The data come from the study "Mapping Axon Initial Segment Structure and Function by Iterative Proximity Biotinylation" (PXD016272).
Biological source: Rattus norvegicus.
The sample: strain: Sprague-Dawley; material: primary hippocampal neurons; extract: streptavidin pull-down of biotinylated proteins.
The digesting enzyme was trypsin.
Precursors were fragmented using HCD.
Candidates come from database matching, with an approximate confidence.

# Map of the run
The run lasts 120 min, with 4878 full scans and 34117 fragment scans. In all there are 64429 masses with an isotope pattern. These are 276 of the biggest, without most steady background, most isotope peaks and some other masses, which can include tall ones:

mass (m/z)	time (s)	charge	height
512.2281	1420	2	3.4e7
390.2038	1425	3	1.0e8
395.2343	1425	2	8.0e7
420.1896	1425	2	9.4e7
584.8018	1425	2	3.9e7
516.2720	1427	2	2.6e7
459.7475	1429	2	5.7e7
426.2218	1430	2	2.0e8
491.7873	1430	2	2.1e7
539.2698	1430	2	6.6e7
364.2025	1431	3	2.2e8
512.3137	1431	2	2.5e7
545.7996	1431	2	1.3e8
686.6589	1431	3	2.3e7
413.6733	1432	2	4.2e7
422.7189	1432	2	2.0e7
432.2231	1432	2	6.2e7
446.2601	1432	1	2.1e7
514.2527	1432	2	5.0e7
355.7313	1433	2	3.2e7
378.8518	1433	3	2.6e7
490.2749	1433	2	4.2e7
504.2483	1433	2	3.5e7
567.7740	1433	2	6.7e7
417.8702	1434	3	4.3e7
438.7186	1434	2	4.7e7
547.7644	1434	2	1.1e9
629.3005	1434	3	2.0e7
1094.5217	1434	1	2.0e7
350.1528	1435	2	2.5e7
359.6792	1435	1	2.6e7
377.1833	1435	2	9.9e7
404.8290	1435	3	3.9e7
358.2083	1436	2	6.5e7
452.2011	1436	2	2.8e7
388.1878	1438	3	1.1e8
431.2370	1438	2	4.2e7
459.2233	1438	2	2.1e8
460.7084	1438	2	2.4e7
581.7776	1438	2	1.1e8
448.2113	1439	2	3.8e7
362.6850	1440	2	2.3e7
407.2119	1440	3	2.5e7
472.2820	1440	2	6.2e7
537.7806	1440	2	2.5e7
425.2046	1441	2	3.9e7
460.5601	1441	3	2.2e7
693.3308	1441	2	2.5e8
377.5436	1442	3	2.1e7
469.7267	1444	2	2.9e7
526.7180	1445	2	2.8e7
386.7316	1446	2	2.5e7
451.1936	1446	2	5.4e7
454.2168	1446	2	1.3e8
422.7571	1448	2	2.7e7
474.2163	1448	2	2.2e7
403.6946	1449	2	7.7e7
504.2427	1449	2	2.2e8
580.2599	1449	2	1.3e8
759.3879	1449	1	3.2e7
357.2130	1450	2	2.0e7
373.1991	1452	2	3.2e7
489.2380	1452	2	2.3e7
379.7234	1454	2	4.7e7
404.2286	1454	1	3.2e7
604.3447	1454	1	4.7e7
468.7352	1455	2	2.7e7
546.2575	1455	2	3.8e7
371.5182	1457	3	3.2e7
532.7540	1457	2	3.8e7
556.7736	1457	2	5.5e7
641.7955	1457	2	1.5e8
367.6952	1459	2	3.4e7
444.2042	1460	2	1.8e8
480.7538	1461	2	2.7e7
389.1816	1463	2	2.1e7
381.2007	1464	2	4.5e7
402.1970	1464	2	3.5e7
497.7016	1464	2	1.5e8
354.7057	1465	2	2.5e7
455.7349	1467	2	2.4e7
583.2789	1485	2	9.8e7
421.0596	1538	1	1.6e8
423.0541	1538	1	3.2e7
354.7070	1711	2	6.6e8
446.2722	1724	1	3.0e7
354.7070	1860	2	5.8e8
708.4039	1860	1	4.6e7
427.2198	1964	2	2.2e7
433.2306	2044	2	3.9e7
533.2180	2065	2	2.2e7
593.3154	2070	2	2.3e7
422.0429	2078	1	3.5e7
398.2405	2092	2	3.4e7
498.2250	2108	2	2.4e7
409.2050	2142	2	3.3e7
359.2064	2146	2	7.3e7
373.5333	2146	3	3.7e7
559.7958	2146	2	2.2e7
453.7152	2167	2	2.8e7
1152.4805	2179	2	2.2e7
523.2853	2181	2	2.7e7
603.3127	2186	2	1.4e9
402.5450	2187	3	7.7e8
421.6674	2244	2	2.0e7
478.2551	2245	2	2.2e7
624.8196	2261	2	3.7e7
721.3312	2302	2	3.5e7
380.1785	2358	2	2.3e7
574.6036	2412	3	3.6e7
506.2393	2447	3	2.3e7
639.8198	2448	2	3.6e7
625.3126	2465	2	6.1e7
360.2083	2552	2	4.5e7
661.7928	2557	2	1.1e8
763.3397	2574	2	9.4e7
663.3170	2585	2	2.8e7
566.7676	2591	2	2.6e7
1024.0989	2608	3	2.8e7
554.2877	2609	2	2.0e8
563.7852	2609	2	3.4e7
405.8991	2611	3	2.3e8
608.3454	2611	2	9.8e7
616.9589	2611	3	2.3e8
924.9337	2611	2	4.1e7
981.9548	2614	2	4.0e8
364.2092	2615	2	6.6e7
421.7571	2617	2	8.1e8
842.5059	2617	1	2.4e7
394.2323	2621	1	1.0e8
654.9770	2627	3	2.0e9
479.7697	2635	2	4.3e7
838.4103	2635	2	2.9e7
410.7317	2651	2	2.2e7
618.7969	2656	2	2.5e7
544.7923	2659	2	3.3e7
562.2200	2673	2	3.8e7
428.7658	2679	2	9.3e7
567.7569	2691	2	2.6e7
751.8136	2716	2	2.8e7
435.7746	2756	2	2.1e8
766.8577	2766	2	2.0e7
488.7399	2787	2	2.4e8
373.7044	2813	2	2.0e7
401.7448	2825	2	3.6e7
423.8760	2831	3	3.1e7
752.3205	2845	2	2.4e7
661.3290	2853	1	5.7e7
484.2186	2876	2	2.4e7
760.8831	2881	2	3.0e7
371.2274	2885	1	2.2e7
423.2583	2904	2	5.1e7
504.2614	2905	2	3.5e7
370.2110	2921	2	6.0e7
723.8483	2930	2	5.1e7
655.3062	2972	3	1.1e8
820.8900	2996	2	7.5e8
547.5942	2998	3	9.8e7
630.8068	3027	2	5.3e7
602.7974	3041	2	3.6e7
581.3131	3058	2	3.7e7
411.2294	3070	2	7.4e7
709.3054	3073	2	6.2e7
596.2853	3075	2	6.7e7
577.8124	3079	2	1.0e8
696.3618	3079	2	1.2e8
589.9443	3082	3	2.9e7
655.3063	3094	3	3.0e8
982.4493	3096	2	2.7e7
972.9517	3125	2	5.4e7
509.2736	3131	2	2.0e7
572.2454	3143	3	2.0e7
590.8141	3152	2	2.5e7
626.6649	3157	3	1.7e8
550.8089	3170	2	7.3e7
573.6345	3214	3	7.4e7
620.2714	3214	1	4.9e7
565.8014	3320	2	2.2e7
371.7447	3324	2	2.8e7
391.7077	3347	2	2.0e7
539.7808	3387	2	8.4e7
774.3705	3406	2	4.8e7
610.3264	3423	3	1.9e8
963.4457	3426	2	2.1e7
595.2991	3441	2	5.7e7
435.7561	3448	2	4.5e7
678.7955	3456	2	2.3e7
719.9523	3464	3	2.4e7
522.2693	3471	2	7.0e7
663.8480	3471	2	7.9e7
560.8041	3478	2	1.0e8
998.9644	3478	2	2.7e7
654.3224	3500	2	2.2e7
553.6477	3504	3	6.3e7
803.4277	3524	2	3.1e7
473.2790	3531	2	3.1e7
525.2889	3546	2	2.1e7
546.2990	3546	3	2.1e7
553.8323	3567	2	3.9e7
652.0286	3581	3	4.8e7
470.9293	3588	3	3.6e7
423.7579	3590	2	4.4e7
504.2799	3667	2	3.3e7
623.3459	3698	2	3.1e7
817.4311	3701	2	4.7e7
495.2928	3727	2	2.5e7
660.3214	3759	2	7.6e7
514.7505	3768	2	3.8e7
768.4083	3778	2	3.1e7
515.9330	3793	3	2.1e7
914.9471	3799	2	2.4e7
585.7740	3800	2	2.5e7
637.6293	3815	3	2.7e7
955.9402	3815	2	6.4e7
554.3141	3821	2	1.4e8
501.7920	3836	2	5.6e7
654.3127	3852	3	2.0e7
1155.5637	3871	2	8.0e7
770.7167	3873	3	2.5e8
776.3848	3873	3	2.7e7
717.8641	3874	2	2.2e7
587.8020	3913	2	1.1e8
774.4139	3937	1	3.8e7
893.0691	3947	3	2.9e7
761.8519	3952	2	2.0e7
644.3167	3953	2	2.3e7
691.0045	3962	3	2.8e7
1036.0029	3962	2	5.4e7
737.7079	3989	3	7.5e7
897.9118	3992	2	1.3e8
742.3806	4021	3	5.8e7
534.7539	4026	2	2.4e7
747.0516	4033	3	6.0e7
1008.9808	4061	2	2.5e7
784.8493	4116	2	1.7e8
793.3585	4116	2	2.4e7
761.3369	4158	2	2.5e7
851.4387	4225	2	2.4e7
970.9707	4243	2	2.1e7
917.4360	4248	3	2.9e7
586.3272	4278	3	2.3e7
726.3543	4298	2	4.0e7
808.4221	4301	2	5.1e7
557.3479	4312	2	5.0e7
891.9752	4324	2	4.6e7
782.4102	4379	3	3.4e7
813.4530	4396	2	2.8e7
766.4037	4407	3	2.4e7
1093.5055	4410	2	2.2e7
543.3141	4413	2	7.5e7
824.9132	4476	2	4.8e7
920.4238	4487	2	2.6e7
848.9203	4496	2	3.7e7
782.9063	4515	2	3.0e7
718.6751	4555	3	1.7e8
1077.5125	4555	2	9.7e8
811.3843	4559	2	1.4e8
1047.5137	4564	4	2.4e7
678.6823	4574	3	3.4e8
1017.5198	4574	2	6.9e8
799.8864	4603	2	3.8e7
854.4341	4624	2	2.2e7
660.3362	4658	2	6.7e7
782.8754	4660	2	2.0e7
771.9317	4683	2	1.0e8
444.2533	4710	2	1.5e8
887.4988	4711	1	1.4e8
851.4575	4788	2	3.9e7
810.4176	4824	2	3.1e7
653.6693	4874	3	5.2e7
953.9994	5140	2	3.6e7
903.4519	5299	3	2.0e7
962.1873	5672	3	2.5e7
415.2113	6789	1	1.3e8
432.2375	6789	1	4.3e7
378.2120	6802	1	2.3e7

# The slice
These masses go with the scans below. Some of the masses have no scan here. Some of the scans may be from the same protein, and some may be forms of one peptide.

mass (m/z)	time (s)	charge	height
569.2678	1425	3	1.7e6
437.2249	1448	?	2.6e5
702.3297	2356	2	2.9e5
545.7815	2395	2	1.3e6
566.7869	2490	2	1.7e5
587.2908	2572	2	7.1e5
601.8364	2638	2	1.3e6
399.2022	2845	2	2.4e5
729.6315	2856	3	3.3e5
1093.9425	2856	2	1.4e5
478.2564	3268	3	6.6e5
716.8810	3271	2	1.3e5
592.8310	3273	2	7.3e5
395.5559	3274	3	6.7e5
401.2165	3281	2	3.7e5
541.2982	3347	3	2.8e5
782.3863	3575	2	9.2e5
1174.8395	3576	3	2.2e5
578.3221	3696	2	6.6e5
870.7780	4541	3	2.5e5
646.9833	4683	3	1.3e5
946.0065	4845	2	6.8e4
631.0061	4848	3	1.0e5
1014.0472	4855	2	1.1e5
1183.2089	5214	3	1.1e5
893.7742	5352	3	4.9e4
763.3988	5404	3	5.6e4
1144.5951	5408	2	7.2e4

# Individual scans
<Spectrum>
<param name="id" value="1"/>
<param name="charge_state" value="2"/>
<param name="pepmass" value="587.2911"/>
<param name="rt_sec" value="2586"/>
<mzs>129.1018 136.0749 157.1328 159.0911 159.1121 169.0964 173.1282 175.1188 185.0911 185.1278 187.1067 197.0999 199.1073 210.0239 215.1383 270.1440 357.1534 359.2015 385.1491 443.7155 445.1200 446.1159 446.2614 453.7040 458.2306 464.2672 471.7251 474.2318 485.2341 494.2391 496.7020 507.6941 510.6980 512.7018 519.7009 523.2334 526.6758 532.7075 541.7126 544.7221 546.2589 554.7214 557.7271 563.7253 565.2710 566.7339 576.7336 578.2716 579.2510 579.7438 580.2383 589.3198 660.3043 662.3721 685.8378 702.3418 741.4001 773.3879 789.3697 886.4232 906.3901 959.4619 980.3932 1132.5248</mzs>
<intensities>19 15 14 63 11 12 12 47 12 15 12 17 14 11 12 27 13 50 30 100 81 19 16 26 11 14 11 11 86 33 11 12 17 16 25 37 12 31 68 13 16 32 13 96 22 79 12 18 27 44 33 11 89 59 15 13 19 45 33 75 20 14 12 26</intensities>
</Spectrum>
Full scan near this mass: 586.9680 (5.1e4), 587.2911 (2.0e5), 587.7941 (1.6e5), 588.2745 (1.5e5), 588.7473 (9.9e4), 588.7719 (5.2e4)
Identified fragments: {"159.1121": "a2", "169.0964": "b2-18", "175.1188": "y1", "187.1067": "b2", "270.1440": "b3-18", "359.2015": "y3", "443.7155": "y8^2+", "474.2318": "y4", "485.2341": "y9-18^2+", "494.2391": "y9^2+", "702.3418": "y6", "789.3697": "y7", "886.4232": "y8"}
Best hit: VSTPSLDDPSR, 99%
Protein: Phospholipid phosphatase-related protein type 3 (Plppr3, Q7TMB0)

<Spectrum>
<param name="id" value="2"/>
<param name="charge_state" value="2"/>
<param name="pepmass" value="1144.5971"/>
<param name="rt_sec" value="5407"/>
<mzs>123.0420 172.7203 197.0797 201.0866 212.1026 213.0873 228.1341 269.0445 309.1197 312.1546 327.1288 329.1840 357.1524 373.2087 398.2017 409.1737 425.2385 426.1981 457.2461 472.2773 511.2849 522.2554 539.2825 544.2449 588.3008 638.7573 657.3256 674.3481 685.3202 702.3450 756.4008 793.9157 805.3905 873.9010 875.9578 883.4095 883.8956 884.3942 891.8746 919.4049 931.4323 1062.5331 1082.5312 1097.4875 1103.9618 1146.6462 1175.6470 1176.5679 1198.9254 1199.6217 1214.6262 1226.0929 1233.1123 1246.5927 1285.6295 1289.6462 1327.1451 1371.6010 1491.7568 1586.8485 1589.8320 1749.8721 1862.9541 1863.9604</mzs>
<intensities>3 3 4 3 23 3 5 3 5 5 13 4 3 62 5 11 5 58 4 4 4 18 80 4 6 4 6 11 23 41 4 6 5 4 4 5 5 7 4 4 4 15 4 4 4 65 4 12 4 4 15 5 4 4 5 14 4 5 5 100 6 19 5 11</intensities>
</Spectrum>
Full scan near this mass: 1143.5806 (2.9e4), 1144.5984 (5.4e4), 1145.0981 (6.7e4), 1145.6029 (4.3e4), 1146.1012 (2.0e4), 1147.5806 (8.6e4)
Identified fragments: {"212.1026": "b2", "213.0873": "int PD", "228.1341": "int LN", "309.1197": "b3-18", "312.1546": "int PDV", "327.1288": "b3", "373.2087": "y3", "398.2017": "a4", "409.1737": "b4-17", "425.2385": "int PDVL", "426.1981": "b4", "472.2773": "y4", "511.2849": "a5", "522.2554": "b5-17", "539.2825": "b5", "588.3008": "int PDVLY", "674.3481": "a6", "685.3202": "b6-17", "702.3450": "b6", "793.9157": "y15^2+", "1062.5331": "y10", "1175.6470": "y11", "1586.8485": "y15"}
Best hit: NPDVLYPSLNIGSFDLAVPEK, 90%
Protein: Alpha-1,3/1,6-mannosyltransferase ALG2 (Alg2, A6KJG8)

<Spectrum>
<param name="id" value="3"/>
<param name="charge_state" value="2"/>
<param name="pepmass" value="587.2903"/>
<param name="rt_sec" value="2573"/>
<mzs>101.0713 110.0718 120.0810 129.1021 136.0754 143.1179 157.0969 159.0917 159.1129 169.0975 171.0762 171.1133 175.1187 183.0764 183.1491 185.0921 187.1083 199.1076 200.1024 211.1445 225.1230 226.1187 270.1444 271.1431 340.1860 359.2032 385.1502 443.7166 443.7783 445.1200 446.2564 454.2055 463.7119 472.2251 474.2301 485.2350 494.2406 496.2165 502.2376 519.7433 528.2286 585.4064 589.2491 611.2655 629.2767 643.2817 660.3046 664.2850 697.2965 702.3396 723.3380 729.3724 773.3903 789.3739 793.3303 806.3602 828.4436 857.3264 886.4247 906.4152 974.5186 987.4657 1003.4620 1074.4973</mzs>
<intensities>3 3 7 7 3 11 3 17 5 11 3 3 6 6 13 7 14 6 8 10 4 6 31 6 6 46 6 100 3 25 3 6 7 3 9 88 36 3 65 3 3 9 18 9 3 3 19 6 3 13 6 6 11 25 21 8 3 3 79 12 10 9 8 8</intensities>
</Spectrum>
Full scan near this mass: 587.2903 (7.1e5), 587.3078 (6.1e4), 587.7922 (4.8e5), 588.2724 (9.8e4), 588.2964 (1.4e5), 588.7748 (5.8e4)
Same precursor as scan 1 and at about the same time. Recurring here: scan 1's y1, y3, y4, y6, y7, y8, y8^2+ and y9^2+.
Identified fragments: {"157.0969": "int PS-28", "159.1129": "a2", "169.0975": "b2-18", "171.1133": "int TP-28", "175.1187": "y1", "185.0921": "int PS", "187.1083": "b2", "199.1076": "int TP", "270.1444": "b3-18", "359.2032": "y3", "443.7166": "y8^2+", "474.2301": "y4", "485.2350": "y9-18^2+", "494.2406": "y9^2+", "528.2286": "int PSLDD", "702.3396": "y6", "789.3739": "y7", "886.4247": "y8", "987.4657": "y9", "1074.4973": "y10"}
Best hit: VSTPSLDDPSR, 99%
Protein: Phospholipid phosphatase-related protein type 3 (Plppr3, Q7TMB0)

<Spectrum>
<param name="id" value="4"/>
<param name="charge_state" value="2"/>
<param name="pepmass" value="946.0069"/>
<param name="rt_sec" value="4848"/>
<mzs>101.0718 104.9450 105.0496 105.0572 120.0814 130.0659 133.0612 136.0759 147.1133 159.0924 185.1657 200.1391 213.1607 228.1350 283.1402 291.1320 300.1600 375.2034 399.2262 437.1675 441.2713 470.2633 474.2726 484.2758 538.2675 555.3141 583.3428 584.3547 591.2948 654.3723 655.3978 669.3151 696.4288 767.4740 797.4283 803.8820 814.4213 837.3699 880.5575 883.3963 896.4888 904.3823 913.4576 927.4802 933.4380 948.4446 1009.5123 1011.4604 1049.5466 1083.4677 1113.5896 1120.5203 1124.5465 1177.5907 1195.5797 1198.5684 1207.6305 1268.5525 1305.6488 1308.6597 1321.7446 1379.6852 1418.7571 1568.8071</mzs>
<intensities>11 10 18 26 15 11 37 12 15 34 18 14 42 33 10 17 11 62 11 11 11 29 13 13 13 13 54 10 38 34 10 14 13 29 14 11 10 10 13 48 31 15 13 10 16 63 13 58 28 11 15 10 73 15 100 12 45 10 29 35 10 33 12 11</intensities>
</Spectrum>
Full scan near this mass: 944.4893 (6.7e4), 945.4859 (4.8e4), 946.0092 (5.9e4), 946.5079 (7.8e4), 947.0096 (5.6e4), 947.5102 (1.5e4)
Identified fragments: {"101.0718": "immonium Q", "136.0759": "immonium Y", "147.1133": "y1", "185.1657": "a2", "213.1607": "b2", "399.2262": "int VLDA", "441.2713": "b4", "583.3428": "b6", "591.2948": "y5", "696.4288": "b7", "767.4740": "b8", "880.5575": "b9", "883.3963": "y7", "1011.4604": "y8", "1124.5465": "y9", "1195.5797": "y10", "1308.6597": "y11", "1379.6852": "y12"}
Best hit: LVLDAALALQEYGC[Carbamidomethyl]QVK, 99%
Protein: Alpha-1,3/1,6-mannosyltransferase ALG2 (Alg2, A6KJG8)

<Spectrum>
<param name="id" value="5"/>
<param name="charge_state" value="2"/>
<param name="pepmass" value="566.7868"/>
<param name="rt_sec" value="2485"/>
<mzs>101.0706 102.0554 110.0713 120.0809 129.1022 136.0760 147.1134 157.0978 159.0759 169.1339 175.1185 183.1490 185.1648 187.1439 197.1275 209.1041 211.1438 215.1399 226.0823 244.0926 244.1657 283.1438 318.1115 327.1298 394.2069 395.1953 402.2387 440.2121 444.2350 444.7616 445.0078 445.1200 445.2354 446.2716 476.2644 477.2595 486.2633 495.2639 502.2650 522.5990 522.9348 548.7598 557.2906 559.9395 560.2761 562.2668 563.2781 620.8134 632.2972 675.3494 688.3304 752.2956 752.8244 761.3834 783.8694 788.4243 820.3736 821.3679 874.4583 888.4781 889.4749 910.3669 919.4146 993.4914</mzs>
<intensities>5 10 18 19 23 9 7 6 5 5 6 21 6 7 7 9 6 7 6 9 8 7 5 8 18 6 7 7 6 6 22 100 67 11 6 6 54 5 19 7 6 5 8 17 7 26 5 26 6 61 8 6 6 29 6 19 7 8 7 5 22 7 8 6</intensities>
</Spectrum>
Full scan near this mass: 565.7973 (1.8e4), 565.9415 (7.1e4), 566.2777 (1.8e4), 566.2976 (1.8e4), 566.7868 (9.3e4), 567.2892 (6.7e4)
Identified fragments: {"102.0554": "a1", "129.1022": "y1-18", "147.1134": "y1", "226.0823": "b2-18", "244.0926": "b2", "244.1657": "y2", "327.1298": "b3-18", "402.2387": "y4", "440.2121": "b4-18", "445.2354": "y8^2+", "502.2650": "y9^2+", "562.2668": "y5", "675.3494": "y6", "788.4243": "y7", "889.4749": "y8"}
Best hit: ENTILC[Carbamidomethyl]ASPK, 99%
Protein: Leucine-rich repeat transmembrane neuronal protein 3 (Lrrtm3, D3ZAL8)

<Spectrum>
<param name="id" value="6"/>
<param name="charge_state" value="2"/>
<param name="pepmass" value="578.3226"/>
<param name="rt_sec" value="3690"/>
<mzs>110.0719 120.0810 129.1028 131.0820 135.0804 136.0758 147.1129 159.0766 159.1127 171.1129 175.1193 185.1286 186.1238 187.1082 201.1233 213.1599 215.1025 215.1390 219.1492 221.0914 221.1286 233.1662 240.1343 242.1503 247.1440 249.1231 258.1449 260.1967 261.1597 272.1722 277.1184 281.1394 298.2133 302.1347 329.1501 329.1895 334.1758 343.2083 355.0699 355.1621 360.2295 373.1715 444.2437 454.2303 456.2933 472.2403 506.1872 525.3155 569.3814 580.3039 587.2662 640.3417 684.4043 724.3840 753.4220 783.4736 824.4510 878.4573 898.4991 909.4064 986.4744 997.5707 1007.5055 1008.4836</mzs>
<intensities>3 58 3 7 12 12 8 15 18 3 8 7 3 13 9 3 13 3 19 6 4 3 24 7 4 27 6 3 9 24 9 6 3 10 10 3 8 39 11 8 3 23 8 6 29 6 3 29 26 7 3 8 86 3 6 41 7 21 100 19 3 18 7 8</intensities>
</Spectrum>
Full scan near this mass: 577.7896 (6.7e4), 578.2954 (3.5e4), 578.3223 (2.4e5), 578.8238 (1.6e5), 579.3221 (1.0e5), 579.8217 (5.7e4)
Identified fragments: {"131.0820": "a2", "159.0766": "b2", "159.1127": "int SV-28", "175.1193": "y1", "185.1286": "int LA", "187.1082": "int SV", "215.1025": "int VD", "240.1343": "b3-18", "258.1449": "b3", "272.1722": "y2", "298.2133": "int LLA", "302.1347": "int SVD", "343.2083": "y3", "355.1621": "b4-18", "373.1715": "b4", "444.2437": "a5", "454.2303": "b5-18", "456.2933": "y4", "472.2403": "b5", "569.3814": "y5", "587.2662": "b6", "684.4043": "y6", "783.4736": "y7", "898.4991": "y8", "997.5707": "y9"}
Best hit: ASVDVDLLAPR, 99%
Protein: Phospholipid phosphatase-related protein type 3 (Plppr3, Q7TMB0)

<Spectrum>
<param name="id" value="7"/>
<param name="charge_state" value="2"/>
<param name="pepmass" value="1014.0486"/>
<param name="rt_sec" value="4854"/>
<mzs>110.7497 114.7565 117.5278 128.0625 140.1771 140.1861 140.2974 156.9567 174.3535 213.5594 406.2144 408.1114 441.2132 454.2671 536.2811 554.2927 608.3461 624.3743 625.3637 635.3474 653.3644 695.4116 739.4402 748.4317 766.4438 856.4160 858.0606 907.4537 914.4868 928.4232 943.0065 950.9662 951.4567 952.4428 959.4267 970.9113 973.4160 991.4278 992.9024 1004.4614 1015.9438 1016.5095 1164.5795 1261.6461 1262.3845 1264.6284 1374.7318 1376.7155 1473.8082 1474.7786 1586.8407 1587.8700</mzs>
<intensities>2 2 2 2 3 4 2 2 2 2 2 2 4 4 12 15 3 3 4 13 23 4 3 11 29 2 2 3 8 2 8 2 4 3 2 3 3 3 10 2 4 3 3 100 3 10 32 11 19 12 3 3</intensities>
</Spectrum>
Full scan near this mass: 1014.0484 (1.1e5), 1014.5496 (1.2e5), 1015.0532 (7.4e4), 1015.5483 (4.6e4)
Identified fragments: {"406.2144": "y3", "441.2132": "b6", "454.2671": "int PGSLV", "536.2811": "b7-18", "554.2927": "b7", "625.3637": "a8", "635.3474": "b8-18", "653.3644": "b8", "748.4317": "b9-18", "766.4438": "b9", "907.4537": "y8", "914.4868": "y18^2+", "943.0065": "y19^2+", "1164.5795": "y11", "1261.6461": "y12", "1374.7318": "y13", "1473.8082": "y14"}
Best hit: AAGPGSLVLPGSLTASLEC[Carbamidomethyl]VK, 90%
Protein: APC membrane recruitment protein 2 (Amer2, A0A0G2JWK6)

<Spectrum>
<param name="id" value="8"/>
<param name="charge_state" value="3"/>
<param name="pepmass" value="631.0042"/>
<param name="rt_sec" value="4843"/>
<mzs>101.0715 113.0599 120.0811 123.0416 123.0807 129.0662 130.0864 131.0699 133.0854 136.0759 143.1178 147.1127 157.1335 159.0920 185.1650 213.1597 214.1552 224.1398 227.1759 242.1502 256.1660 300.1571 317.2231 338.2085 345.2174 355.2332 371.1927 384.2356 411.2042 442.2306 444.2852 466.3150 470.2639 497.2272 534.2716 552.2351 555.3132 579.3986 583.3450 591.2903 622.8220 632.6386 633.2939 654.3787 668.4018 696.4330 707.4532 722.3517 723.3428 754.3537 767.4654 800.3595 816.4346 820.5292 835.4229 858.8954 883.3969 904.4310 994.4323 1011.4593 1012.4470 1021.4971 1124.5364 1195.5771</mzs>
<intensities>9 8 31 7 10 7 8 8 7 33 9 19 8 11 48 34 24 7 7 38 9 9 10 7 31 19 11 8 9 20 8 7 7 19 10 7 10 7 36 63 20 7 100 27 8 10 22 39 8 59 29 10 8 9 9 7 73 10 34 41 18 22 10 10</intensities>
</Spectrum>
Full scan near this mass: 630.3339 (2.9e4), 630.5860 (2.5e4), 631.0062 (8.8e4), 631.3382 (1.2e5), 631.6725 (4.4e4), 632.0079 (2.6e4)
The same neutral mass as scan 4, at another charge and at about the same time. The peaks in common include scan 4's b7, b8, y1, y5, y7, y8, y9 and y10.
Identified fragments: {"101.0715": "immonium Q", "130.0864": "y1-17", "136.0759": "immonium Y", "147.1127": "y1", "185.1650": "a2", "213.1597": "b2", "214.1552": "int LQ-28", "242.1502": "int LQ", "256.1660": "int AAL", "300.1571": "int LDA", "371.1927": "int LQE", "442.2306": "int ALQE", "497.2272": "y8-18^2+", "534.2716": "y4", "583.3450": "b6", "591.2903": "y5", "696.4330": "b7", "754.3537": "y6", "767.4654": "b8", "883.3969": "y7", "994.4323": "y8-17", "1011.4593": "y8", "1124.5364": "y9", "1195.5771": "y10"}
Best hit: LVLDAALALQEYGC[Carbamidomethyl]QVK, 99%
Protein: Alpha-1,3/1,6-mannosyltransferase ALG2 (Alg2, A6KJG8)

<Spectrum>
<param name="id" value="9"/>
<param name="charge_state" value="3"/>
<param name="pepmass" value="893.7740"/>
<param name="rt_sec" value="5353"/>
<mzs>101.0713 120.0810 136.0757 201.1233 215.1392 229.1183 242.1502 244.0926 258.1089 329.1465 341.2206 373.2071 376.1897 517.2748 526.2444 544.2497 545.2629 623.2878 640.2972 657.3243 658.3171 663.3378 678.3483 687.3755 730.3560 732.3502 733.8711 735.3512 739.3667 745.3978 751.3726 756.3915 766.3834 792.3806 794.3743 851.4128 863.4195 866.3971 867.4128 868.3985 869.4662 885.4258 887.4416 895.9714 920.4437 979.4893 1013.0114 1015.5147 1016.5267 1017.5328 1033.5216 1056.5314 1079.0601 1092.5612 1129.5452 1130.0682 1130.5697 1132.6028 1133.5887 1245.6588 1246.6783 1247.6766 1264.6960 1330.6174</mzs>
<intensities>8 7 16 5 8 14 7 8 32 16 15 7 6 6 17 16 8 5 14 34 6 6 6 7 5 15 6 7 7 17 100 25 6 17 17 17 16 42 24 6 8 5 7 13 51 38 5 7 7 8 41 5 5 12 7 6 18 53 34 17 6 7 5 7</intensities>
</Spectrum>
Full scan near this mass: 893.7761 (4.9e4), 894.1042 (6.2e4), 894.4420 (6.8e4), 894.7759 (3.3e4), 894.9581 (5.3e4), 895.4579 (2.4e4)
Identified fragments: {"101.0713": "immonium Q", "120.0810": "immonium F", "136.0757": "immonium Y", "258.1089": "b3", "376.1897": "y7^2+", "545.2629": "b10^2+", "657.3243": "b12-17^2+", "730.3560": "b13^2+", "751.3726": "y7", "794.3743": "b14^2+", "866.3971": "y8", "979.4893": "y9", "1013.0114": "y18^2+", "1056.5314": "y19^2+", "1092.5612": "y10", "1130.0682": "y20^2+", "1330.6174": "b12"}
Best hit: ADAYFSPIHSQLEQLLDPSSFTGR, 90%
Protein: Adenylosuccinate lyase (Adsl, A6HSY1)

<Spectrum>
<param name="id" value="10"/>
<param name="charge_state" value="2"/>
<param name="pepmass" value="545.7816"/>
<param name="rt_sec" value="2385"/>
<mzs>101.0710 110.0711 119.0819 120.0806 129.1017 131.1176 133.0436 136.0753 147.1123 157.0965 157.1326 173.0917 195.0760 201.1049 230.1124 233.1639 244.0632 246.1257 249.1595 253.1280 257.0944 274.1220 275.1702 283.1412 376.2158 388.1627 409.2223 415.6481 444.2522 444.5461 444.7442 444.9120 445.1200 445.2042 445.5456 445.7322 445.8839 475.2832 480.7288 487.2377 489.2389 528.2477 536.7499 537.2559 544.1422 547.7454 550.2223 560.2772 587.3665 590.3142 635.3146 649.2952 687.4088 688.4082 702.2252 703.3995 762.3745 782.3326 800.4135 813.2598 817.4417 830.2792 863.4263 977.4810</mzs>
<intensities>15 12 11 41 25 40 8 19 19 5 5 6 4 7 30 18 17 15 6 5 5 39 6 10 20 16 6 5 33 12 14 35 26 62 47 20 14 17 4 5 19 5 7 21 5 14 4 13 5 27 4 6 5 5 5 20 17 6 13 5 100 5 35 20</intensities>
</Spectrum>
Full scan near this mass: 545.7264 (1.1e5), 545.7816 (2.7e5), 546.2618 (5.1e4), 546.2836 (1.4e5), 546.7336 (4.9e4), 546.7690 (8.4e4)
Identified fragments: {"101.0710": "immonium Q", "129.1017": "y1-18", "133.0436": "immonium C(cam)", "147.1123": "y1", "246.1257": "a2", "274.1220": "b2", "275.1702": "y2", "376.2158": "y3", "388.1627": "b3", "409.2223": "y7^2+", "475.2832": "y4", "480.7288": "y8-17^2+", "489.2389": "y8^2+", "590.3142": "y5", "703.3995": "y6", "800.4135": "y7-17", "817.4417": "y7", "977.4810": "y8"}
Best hit: LC[Carbamidomethyl]NIDVTQK, 99%
Protein: V-type proton ATPase 116 kDa subunit a 1 (Atp6v0a1, P25286)

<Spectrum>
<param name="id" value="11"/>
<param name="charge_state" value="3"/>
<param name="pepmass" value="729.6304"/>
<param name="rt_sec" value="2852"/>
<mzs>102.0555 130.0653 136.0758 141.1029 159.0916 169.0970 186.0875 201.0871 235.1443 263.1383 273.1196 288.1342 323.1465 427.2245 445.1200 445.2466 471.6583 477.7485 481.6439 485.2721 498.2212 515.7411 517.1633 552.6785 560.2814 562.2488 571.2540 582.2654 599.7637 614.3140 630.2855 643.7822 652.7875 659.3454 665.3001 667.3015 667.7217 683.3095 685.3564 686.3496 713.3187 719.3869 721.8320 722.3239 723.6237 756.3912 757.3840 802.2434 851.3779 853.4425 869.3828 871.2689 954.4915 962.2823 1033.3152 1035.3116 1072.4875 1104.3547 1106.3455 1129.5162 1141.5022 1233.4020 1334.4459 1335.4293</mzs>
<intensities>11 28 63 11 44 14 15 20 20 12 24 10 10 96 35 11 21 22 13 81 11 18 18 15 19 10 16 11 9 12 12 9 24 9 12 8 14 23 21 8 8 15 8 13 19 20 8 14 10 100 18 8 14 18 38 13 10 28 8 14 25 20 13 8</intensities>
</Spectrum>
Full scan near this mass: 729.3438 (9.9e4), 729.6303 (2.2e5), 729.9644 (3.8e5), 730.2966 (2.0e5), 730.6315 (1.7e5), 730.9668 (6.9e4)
Identified fragments: {"102.0555": "immonium E", "141.1029": "int PA-28", "169.0970": "int PA", "201.0871": "int AE", "427.2245": "y9^2+", "477.7485": "y10^2+", "481.6439": "b7^2+", "485.2721": "y5", "517.1633": "b8^2+", "552.6785": "b9^2+", "614.3140": "y6", "667.7217": "b11^2+", "685.3564": "y7", "723.6237": "precursor-18^3+", "756.3912": "y8", "802.2434": "b6", "853.4425": "y9", "954.4915": "y10", "962.2823": "b7", "1033.3152": "b8", "1104.3547": "b9", "1233.4020": "b10", "1334.4459": "b11"}
Best hit: [Acetyl]-MDSHC[Carbamidomethyl]EC[Carbamidomethyl]AAETPAAEPPSGK, 99%
Protein: APC membrane recruitment protein 2 (Amer2, A0A0G2JWK6)

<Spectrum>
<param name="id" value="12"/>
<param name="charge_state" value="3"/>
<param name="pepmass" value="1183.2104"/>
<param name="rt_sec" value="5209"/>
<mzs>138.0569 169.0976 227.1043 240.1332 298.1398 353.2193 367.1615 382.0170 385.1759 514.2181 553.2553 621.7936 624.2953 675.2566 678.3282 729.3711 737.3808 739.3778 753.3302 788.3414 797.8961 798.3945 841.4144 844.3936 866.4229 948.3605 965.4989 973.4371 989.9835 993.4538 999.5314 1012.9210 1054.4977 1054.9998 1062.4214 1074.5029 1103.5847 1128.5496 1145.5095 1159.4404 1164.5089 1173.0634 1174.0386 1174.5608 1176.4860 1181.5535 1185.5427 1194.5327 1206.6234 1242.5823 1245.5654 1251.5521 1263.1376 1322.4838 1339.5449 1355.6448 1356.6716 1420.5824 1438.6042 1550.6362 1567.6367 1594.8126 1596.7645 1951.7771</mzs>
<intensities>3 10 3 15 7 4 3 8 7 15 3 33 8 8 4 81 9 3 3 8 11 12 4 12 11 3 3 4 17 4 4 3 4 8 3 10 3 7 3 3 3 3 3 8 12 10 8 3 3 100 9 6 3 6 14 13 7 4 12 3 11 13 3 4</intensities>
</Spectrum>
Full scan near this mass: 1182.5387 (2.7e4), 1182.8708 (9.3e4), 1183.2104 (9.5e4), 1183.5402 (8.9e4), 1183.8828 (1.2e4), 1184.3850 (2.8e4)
Identified fragments: {"169.0976": "int PA", "227.1043": "int EP", "240.1332": "int PAA", "298.1398": "int PEA", "353.2193": "int PAAL", "621.7936": "y11^2+", "675.2566": "b7", "678.3282": "y12^2+", "729.3711": "y6", "788.3414": "b8", "797.8961": "y15^2+", "798.3945": "y15^2+ iso1", "841.4144": "y16^2+", "844.3936": "y7", "948.3605": "b9", "973.4371": "y8", "989.9835": "y19^2+", "1054.4977": "y20^2+", "1054.9998": "y20^2+ iso1", "1074.5029": "y9", "1145.5095": "y10", "1159.4404": "b11-17", "1176.4860": "b11", "1242.5823": "y11", "1339.5449": "b12", "1355.6448": "y12", "1420.5824": "b13-18", "1438.6042": "b13", "1550.6362": "b14-17", "1567.6367": "b14", "1594.8126": "y15"}
Best hit: DSNSGDVLC[Carbamidomethyl]DLYVEPEASPAALPATEDPPC[Carbamidomethyl]LSR with an M+2 precursor, 99%
Protein: APC membrane recruitment protein 2 (Amer2, A0A0G2JWK6)

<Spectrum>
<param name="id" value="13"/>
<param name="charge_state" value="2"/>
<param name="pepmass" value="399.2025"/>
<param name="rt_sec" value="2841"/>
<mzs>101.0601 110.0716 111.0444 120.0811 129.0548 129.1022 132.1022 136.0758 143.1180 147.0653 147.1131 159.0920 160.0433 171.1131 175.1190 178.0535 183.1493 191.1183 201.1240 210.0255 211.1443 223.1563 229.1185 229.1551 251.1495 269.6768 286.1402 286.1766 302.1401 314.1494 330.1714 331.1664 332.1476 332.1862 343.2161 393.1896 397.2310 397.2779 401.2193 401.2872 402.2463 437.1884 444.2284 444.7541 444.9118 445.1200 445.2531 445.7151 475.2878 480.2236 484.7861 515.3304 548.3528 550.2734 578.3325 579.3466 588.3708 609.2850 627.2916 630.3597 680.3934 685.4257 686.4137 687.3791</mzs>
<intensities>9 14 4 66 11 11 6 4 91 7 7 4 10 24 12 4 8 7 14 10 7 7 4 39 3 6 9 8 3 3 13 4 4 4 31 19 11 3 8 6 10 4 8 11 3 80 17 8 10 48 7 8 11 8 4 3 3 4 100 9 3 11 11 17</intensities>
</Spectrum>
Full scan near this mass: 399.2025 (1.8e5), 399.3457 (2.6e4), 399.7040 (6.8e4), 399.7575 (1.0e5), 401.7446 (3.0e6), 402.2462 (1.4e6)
Identified fragments: {"120.0811": "immonium F", "143.1180": "a2", "171.1131": "b2", "175.1190": "y1", "314.1494": "y5^2+", "393.1896": "y3", "480.2236": "y4", "609.2850": "y5-18", "627.2916": "y5"}
Best hit: GIFSSMR, 85%
Protein: APC membrane recruitment protein 2 (Amer2, A0A0G2JWK6)

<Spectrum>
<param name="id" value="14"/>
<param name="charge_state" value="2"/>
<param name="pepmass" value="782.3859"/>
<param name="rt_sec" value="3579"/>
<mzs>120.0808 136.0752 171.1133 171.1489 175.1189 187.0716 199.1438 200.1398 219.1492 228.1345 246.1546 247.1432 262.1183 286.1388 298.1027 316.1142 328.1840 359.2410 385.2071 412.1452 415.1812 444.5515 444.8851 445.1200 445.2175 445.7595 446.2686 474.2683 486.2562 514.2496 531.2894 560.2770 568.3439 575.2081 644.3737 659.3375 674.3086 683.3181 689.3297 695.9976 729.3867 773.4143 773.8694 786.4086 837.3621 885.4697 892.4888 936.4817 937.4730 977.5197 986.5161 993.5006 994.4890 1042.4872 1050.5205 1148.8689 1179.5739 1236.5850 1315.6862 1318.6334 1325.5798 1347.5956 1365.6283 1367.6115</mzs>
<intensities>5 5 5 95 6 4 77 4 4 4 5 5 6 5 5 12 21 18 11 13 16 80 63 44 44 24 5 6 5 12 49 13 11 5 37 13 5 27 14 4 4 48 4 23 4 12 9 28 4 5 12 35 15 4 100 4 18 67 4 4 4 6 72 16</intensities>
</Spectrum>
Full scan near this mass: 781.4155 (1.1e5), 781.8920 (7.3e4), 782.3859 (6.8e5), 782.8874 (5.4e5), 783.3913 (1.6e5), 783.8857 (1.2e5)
Identified fragments: {"136.0752": "immonium Y", "171.1133": "int LG", "171.1489": "a2", "175.1189": "y1", "187.0716": "int EG", "199.1438": "b2", "246.1546": "y2", "286.1388": "int VEG", "298.1027": "int EGE-18", "316.1142": "int EGE", "328.1840": "b3", "359.2410": "y3", "385.2071": "b4", "415.1812": "int VEGE", "474.2683": "y4", "486.2562": "a5", "514.2496": "b5", "531.2894": "y5", "644.3737": "y6", "674.3086": "y13-18^2+", "683.3181": "y13^2+", "773.4143": "y7", "773.8694": "precursor-17^2+", "936.4817": "y8", "993.5006": "y9", "1050.5205": "y10", "1179.5739": "y11", "1236.5850": "y12", "1365.6283": "y13"}
Best hit: VVEGEGGYELGDLAR, 99%
Protein: Phospholipid phosphatase-related protein type 3 (Plppr3, Q7TMB0)

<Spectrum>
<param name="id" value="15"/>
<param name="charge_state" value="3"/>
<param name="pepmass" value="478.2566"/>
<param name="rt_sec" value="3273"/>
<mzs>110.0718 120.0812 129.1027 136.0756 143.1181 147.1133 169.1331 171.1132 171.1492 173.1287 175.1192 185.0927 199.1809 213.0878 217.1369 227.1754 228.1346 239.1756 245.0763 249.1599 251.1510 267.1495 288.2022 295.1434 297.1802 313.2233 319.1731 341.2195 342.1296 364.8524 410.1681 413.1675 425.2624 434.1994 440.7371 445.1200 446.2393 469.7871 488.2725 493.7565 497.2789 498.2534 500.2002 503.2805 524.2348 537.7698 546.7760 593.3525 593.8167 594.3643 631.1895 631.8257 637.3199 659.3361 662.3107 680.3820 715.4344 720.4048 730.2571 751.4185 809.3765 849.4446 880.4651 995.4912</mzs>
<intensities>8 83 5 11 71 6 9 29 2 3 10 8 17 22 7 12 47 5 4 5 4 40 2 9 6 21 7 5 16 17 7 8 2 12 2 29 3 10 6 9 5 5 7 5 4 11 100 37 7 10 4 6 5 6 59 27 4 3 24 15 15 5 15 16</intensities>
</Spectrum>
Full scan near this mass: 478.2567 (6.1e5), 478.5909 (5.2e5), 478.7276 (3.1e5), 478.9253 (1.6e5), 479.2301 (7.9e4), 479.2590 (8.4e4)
Identified fragments: {"110.0718": "immonium H", "143.1181": "a2", "171.1132": "b2", "175.1192": "y1", "185.0927": "int SP", "213.0878": "int PD", "228.1346": "b3", "245.0763": "int DE", "251.1510": "int HL", "288.2022": "y2", "297.1802": "y5^2+", "313.2233": "a4", "341.2195": "b4", "342.1296": "int PDE", "413.1675": "int PDEA", "425.2624": "y3", "440.7371": "y8^2+", "498.2534": "y9^2+", "500.2002": "int PDEAS", "537.7698": "y10-18^2+", "546.7760": "y10^2+", "593.3525": "y5", "631.8257": "y12^2+", "680.3820": "y6", "751.4185": "y7", "880.4651": "y8", "995.4912": "y9"}
Best hit: GLGLPDEASPAHLR, 99%
Protein: Phospholipid phosphatase-related protein type 3 (Plppr3, Q7TMB0)
Apparently also in the isolation window: FFDIDSGR (2+), giving b2 295.1434, y3 319.1731, y4 434.1994, y6 662.3107, y7 809.3765

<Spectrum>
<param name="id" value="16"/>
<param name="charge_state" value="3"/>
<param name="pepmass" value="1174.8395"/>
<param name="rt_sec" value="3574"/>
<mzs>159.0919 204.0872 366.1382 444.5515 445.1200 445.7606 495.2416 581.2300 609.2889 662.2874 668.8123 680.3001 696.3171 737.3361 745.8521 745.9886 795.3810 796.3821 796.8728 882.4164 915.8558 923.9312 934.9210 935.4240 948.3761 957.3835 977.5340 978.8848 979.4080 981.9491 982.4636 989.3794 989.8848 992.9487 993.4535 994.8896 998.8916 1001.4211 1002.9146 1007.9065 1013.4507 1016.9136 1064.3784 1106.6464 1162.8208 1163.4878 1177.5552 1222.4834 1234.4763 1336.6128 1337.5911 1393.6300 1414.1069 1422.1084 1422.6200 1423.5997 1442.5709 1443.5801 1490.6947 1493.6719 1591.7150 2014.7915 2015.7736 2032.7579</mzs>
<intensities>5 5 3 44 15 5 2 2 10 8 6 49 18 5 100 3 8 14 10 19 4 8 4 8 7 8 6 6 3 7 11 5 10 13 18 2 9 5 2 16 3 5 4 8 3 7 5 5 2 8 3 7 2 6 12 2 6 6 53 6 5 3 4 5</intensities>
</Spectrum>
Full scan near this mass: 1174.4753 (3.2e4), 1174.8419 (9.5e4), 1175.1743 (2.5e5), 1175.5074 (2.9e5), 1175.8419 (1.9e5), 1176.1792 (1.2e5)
Identified fragments: {"159.0919": "immonium W", "495.2416": "y5", "581.2300": "b5", "609.2889": "y6", "662.2874": "b6-18", "668.8123": "y13^2+", "680.3001": "b6", "696.3171": "y7", "737.3361": "y15-17^2+", "745.8521": "y15^2+", "795.3810": "y8", "796.3821": "y16^2+", "882.4164": "y9", "915.8558": "b16^2+", "957.3835": "b17-18^2+", "1007.9065": "b18-18^2+", "1016.9136": "b18^2+", "1222.4834": "b11", "1336.6128": "y13", "1393.6300": "y14", "1414.1069": "b26^2+", "1422.1084": "y27^2+", "1422.6200": "y27^2+ iso1", "1442.5709": "b13", "1443.5801": "b13 iso1", "1490.6947": "y15", "1591.7150": "y16", "2014.7915": "b18-18", "2015.7736": "b18-17"}
Best hit: EHQEGVPNSDEGYWDSTTPGPEEVSVSNSSSSK, 90%
Protein: APC membrane recruitment protein 2 (Amer2, A0A0G2JWK6)

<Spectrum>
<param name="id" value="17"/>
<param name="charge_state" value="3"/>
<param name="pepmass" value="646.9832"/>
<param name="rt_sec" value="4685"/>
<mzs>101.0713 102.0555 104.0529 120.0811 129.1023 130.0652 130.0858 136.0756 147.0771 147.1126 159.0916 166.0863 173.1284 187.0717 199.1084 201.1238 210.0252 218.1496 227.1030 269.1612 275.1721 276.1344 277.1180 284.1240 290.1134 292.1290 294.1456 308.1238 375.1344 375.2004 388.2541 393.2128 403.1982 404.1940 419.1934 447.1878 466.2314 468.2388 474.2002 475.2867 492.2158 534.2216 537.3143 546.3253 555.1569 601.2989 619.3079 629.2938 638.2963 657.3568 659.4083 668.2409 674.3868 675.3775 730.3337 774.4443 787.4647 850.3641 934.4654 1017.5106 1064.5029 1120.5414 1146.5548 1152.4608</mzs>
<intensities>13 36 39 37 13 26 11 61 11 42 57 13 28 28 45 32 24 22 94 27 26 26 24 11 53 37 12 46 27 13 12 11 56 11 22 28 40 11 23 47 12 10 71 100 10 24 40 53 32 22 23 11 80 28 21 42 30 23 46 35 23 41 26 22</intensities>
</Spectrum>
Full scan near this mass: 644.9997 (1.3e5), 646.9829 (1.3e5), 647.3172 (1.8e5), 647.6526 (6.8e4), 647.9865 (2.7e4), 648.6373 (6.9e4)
Identified fragments: {"101.0713": "immonium Q", "102.0555": "immonium E", "104.0529": "immonium M", "129.1023": "y1-18", "130.0858": "y1-17", "147.0771": "a2", "147.1126": "y1", "275.1721": "y2", "375.1344": "b4-18", "388.2541": "y3", "419.1934": "int MSVT", "474.2002": "b5-18", "475.2867": "y4", "492.2158": "b5", "546.3253": "y5", "657.3568": "y6-17", "674.3868": "y6", "787.4647": "y7", "1017.5106": "y9", "1146.5548": "y10", "1152.4608": "b11"}
Best hit: SSMSVTSLEDDLQASIQK, 99%
Protein: Sideroflexin-1 (Sfxn1, Q63965)

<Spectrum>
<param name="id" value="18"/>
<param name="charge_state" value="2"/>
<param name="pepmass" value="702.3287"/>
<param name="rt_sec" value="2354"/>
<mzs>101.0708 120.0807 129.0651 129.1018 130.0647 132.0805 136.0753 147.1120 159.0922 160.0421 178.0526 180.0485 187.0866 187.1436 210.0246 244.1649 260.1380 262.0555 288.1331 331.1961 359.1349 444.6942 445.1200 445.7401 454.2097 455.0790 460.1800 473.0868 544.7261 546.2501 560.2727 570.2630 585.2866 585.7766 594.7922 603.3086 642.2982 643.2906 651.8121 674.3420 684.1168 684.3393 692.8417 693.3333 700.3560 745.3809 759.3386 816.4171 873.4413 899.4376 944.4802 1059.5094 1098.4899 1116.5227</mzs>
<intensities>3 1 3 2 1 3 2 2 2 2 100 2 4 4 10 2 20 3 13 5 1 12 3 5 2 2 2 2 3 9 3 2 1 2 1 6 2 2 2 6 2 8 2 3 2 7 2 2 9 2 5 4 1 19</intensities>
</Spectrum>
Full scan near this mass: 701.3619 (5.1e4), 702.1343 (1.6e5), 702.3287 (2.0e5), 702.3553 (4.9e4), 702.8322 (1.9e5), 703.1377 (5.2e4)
Identified fragments: {"129.1018": "y1-18", "147.1120": "y1", "159.0922": "immonium W", "260.1380": "a2", "288.1331": "b2", "331.1961": "y3", "359.1349": "int WGD", "460.1800": "b4", "603.3086": "y7", "643.2906": "y15-17^2+", "651.8121": "y15^2+", "674.3420": "y8", "745.3809": "y9", "816.4171": "y10", "873.4413": "y11", "944.4802": "y12", "1059.5094": "y13", "1116.5227": "y14"}
Best hit: TWGDAGAAAGGGTPSK, 99%
Protein: cAMP-dependent protein kinase type II-beta regulatory subunit (Prkar2b, P12369)

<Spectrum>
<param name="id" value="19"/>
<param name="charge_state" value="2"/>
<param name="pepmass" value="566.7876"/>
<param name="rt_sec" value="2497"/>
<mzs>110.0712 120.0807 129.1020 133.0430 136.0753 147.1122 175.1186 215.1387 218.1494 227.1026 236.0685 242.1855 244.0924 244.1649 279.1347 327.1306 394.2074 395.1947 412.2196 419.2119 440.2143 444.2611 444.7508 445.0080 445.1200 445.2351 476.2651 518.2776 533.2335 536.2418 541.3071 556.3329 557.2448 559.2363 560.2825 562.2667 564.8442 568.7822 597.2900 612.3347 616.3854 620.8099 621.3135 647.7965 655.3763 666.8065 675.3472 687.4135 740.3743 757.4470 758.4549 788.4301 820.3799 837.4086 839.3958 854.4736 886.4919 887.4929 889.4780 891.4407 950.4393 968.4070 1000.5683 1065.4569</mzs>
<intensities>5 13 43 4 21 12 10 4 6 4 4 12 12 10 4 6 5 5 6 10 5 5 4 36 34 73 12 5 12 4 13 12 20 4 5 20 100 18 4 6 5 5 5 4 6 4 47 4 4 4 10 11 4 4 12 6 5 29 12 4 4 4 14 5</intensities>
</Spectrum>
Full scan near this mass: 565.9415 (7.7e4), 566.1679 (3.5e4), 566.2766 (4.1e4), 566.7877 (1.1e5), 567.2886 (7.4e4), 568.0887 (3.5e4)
Same precursor as scan 5 and at about the same time. Recurring here: scan 5's b2, y1, y2, y5, y6, y7 and y8.
Identified fragments: {"129.1020": "y1-18", "133.0430": "immonium C(cam)", "147.1122": "y1", "244.0924": "b2", "244.1649": "y2", "327.1306": "b3-18", "440.2143": "b4-18", "562.2667": "y5", "675.3472": "y6", "788.4301": "y7", "889.4780": "y8"}
Best hit: ENTILC[Carbamidomethyl]ASPK, 99%
Protein: Leucine-rich repeat transmembrane neuronal protein 3 (Lrrtm3, D3ZAL8)

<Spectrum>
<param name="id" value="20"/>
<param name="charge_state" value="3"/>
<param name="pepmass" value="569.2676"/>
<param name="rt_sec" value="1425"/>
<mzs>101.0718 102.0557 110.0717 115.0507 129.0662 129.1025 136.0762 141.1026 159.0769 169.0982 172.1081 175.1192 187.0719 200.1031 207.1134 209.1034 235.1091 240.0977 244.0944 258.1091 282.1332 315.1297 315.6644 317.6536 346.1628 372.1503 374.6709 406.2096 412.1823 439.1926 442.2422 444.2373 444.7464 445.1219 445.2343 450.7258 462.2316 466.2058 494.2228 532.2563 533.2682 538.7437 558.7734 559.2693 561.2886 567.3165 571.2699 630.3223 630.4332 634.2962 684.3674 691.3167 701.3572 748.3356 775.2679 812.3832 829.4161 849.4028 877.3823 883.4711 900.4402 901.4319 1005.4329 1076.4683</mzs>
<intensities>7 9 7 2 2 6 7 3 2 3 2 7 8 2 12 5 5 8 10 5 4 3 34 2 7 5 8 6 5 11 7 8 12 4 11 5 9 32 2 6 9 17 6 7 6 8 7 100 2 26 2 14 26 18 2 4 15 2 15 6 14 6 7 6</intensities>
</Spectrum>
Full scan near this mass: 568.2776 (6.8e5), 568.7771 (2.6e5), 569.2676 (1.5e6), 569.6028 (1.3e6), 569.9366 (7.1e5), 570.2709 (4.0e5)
Identified fragments: {"101.0718": "immonium Q", "102.0557": "immonium E", "110.0717": "immonium H", "115.0507": "int GG", "129.0662": "int AG", "141.1026": "int PA-28", "159.0769": "int AS", "169.0982": "int PA", "172.1081": "int QA-28", "175.1192": "y1", "187.0719": "int GE", "200.1031": "int QA", "209.1034": "b2", "240.0977": "int EQ-18", "244.0944": "int GGE", "258.1091": "int EQ", "282.1332": "b6^2+", "315.1297": "int GEQ", "315.6644": "y6^2+", "317.6536": "b7^2+", "346.1628": "b8^2+", "372.1503": "int GGEQ", "374.6709": "b9^2+", "406.2096": "y8-18^2+", "412.1823": "int PAGGE", "439.1926": "b10^2+", "462.2316": "y4", "466.2058": "b5", "494.2228": "b11-18^2+", "533.2682": "y5", "538.7437": "b12^2+", "630.3223": "y6", "634.2962": "b7", "691.3167": "b8", "701.3572": "y7", "748.3356": "b9", "812.3832": "y8-17", "829.4161": "y8", "877.3823": "b10", "1005.4329": "b11", "1076.4683": "b12"}
Best hit: HAAGEPAGGEQAPASAER, 99%
Protein: APC membrane recruitment protein 2 (Amer2, A0A0G2JWK6)

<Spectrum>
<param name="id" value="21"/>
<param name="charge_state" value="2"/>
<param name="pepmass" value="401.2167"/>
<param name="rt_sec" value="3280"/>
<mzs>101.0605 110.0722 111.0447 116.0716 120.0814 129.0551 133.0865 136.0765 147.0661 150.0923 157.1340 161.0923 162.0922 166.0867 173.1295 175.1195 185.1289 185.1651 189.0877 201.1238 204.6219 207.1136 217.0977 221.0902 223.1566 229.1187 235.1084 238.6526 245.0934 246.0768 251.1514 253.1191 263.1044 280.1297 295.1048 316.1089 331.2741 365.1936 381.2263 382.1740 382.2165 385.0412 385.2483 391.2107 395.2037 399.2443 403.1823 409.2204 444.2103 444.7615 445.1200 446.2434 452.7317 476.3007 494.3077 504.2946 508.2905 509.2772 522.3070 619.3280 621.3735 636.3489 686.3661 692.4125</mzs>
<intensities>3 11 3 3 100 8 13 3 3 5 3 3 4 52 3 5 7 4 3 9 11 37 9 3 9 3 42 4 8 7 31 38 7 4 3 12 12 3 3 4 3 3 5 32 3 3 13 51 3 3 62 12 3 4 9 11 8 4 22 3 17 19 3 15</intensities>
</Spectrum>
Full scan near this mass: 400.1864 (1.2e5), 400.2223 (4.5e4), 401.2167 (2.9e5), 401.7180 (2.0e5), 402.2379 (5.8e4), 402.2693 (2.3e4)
Identified fragments: {"110.0722": "immonium H", "120.0814": "immonium F", "166.0867": "y1", "223.1566": "a2", "251.1514": "b2", "263.1044": "y2-17", "280.1297": "y2", "381.2263": "a4", "385.2483": "int LGTL", "391.2107": "b4-18", "409.2204": "b4", "494.3077": "a5", "504.2946": "b5-18", "522.3070": "b5", "619.3280": "b6-17", "636.3489": "b6"}
Best hit: HLGTLNF, 90%
Protein: V-type proton ATPase 116 kDa subunit a 1 (Atp6v0a1, P25286)

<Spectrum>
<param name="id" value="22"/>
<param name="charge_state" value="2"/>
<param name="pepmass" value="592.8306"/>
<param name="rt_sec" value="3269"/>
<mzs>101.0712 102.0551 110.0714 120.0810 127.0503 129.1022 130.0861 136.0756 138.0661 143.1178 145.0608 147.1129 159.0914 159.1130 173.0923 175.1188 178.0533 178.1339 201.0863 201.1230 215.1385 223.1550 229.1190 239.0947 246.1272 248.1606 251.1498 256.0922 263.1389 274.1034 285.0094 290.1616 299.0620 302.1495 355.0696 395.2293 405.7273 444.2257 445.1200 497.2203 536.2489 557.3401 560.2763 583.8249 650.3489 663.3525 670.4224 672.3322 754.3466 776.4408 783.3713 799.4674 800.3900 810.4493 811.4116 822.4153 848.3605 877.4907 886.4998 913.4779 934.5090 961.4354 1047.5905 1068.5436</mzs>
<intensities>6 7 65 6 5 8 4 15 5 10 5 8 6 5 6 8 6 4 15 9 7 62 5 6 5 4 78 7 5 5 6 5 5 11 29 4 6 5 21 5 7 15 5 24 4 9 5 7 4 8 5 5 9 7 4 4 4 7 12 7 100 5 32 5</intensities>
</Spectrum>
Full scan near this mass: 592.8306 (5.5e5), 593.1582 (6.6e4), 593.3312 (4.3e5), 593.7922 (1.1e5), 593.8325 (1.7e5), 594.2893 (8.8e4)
Identified fragments: {"110.0714": "immonium H", "120.0810": "immonium F", "175.1188": "y1", "215.1385": "int TL", "223.1550": "a2", "251.1498": "b2", "290.1616": "b3-18", "583.8249": "precursor-18^2+", "663.3525": "y6", "776.4408": "y7", "877.4907": "y8", "934.5090": "y9", "1047.5905": "y10"}
Best hit: HLGTLNFGGIR, 99%
Protein: V-type proton ATPase 116 kDa subunit a 1 (Atp6v0a1, P25286)

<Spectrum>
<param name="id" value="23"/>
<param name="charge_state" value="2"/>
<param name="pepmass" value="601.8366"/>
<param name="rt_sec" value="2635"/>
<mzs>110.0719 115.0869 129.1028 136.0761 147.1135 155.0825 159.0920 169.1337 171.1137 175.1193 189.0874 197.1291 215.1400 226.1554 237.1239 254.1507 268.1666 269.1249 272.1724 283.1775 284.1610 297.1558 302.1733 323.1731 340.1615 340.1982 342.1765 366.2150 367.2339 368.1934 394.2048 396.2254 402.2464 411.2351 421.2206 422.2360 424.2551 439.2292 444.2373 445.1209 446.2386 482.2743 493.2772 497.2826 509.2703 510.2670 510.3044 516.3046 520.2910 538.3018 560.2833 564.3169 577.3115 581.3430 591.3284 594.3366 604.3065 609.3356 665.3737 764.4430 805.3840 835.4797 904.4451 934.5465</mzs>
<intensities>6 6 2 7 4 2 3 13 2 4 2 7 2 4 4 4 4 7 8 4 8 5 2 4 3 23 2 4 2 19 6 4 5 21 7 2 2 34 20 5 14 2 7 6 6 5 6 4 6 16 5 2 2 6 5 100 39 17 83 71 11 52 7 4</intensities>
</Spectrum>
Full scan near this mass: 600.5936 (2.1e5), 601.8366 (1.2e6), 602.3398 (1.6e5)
Identified fragments: {"155.0825": "int GP", "169.1337": "int PV-28", "171.1137": "int VA", "175.1193": "y1", "197.1291": "int PV", "254.1507": "int GPV", "268.1666": "int PVA", "269.1249": "b4", "272.1724": "y2", "323.1731": "int PPQ", "340.1982": "a5", "367.2339": "int PVAV", "368.1934": "b5", "411.2351": "a6", "421.2206": "b6-18", "439.2292": "b6", "497.2826": "y4", "510.3044": "a7", "516.3046": "y10^2+", "520.2910": "b7-18", "538.3018": "b7", "577.3115": "y5-17", "581.3430": "a8", "591.3284": "b8-18", "594.3366": "y5", "609.3356": "b8", "665.3737": "y6", "764.4430": "y7", "835.4797": "y8", "934.5465": "y9"}
Best hit: GGGPVAVAPPQPR, 99%
Protein: Phospholipid phosphatase-related protein type 3 (Plppr3, Q7TMB0)

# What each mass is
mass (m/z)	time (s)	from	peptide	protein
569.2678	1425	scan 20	HAAGEPAGGEQAPASAER	Amer2
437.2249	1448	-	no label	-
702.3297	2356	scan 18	TWGDAGAAAGGGTPSK	Prkar2b
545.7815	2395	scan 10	LC[Carbamidomethyl]NIDVTQK	Atp6v0a1
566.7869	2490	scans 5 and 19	ENTILC[Carbamidomethyl]ASPK	Lrrtm3
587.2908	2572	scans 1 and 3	VSTPSLDDPSR	Plppr3
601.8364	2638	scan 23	GGGPVAVAPPQPR	Plppr3
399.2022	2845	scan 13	GIFSSMR	Amer2
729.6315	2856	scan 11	[Acetyl]-MDSHC[Carbamidomethyl]EC[Carbamidomethyl]AAETPAAEPPSGK	Amer2
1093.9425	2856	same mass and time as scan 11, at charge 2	[Acetyl]-MDSHC[Carbamidomethyl]EC[Carbamidomethyl]AAETPAAEPPSGK	Amer2
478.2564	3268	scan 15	GLGLPDEASPAHLR	Plppr3
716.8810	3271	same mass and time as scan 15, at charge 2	GLGLPDEASPAHLR	Plppr3
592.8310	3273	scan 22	HLGTLNFGGIR	Atp6v0a1
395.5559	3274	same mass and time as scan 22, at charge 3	HLGTLNFGGIR	Atp6v0a1
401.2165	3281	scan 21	HLGTLNF	Atp6v0a1
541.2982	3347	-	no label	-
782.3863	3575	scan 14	VVEGEGGYELGDLAR	Plppr3
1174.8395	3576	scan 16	EHQEGVPNSDEGYWDSTTPGPEEVSVSNSSSSK	Amer2
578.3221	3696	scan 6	ASVDVDLLAPR	Plppr3
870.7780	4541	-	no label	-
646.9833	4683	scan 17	SSMSVTSLEDDLQASIQK	Sfxn1
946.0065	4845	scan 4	LVLDAALALQEYGC[Carbamidomethyl]QVK	Alg2
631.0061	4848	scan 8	LVLDAALALQEYGC[Carbamidomethyl]QVK	Alg2
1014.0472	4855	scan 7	AAGPGSLVLPGSLTASLEC[Carbamidomethyl]VK	Amer2
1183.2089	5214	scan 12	DSNSGDVLC[Carbamidomethyl]DLYVEPEASPAALPATEDPPC[Carbamidomethyl]LSR with an M+2 precursor	Amer2
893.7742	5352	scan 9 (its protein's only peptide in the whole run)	ADAYFSPIHSQLEQLLDPSSFTGR	Adsl (rests on one peptide)
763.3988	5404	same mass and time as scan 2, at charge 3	NPDVLYPSLNIGSFDLAVPEK	Alg2
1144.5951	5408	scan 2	NPDVLYPSLNIGSFDLAVPEK	Alg2

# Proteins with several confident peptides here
- Scans 1, 3, 6, 14, 15 and 23: 5 peptides of Phospholipid phosphatase-related protein type 3 (Plppr3, Q7TMB0). These scans cover residues 350-360, 378-388, 418-431, 524-536 and 612-626 of its 716 residues.
- Scans 2, 4 and 8: 2 peptides of Alpha-1,3/1,6-mannosyltransferase ALG2 (Alg2, A6KJG8). These scans cover residues 32-48 and 195-215 of its 415 residues.
- Scans 7, 11, 12, 13, 16 and 20: 6 peptides of APC membrane recruitment protein 2 (Amer2, A0A0G2JWK6). These scans cover residues 37-56, 187-193, 211-231, 251-268, 455-487 and 494-526 of its 614 residues.
- Scans 10, 21 and 22: 3 peptides of V-type proton ATPase 116 kDa subunit a 1 (Atp6v0a1, P25286). These scans cover residues 309-317 and 668-678 of its 838 residues.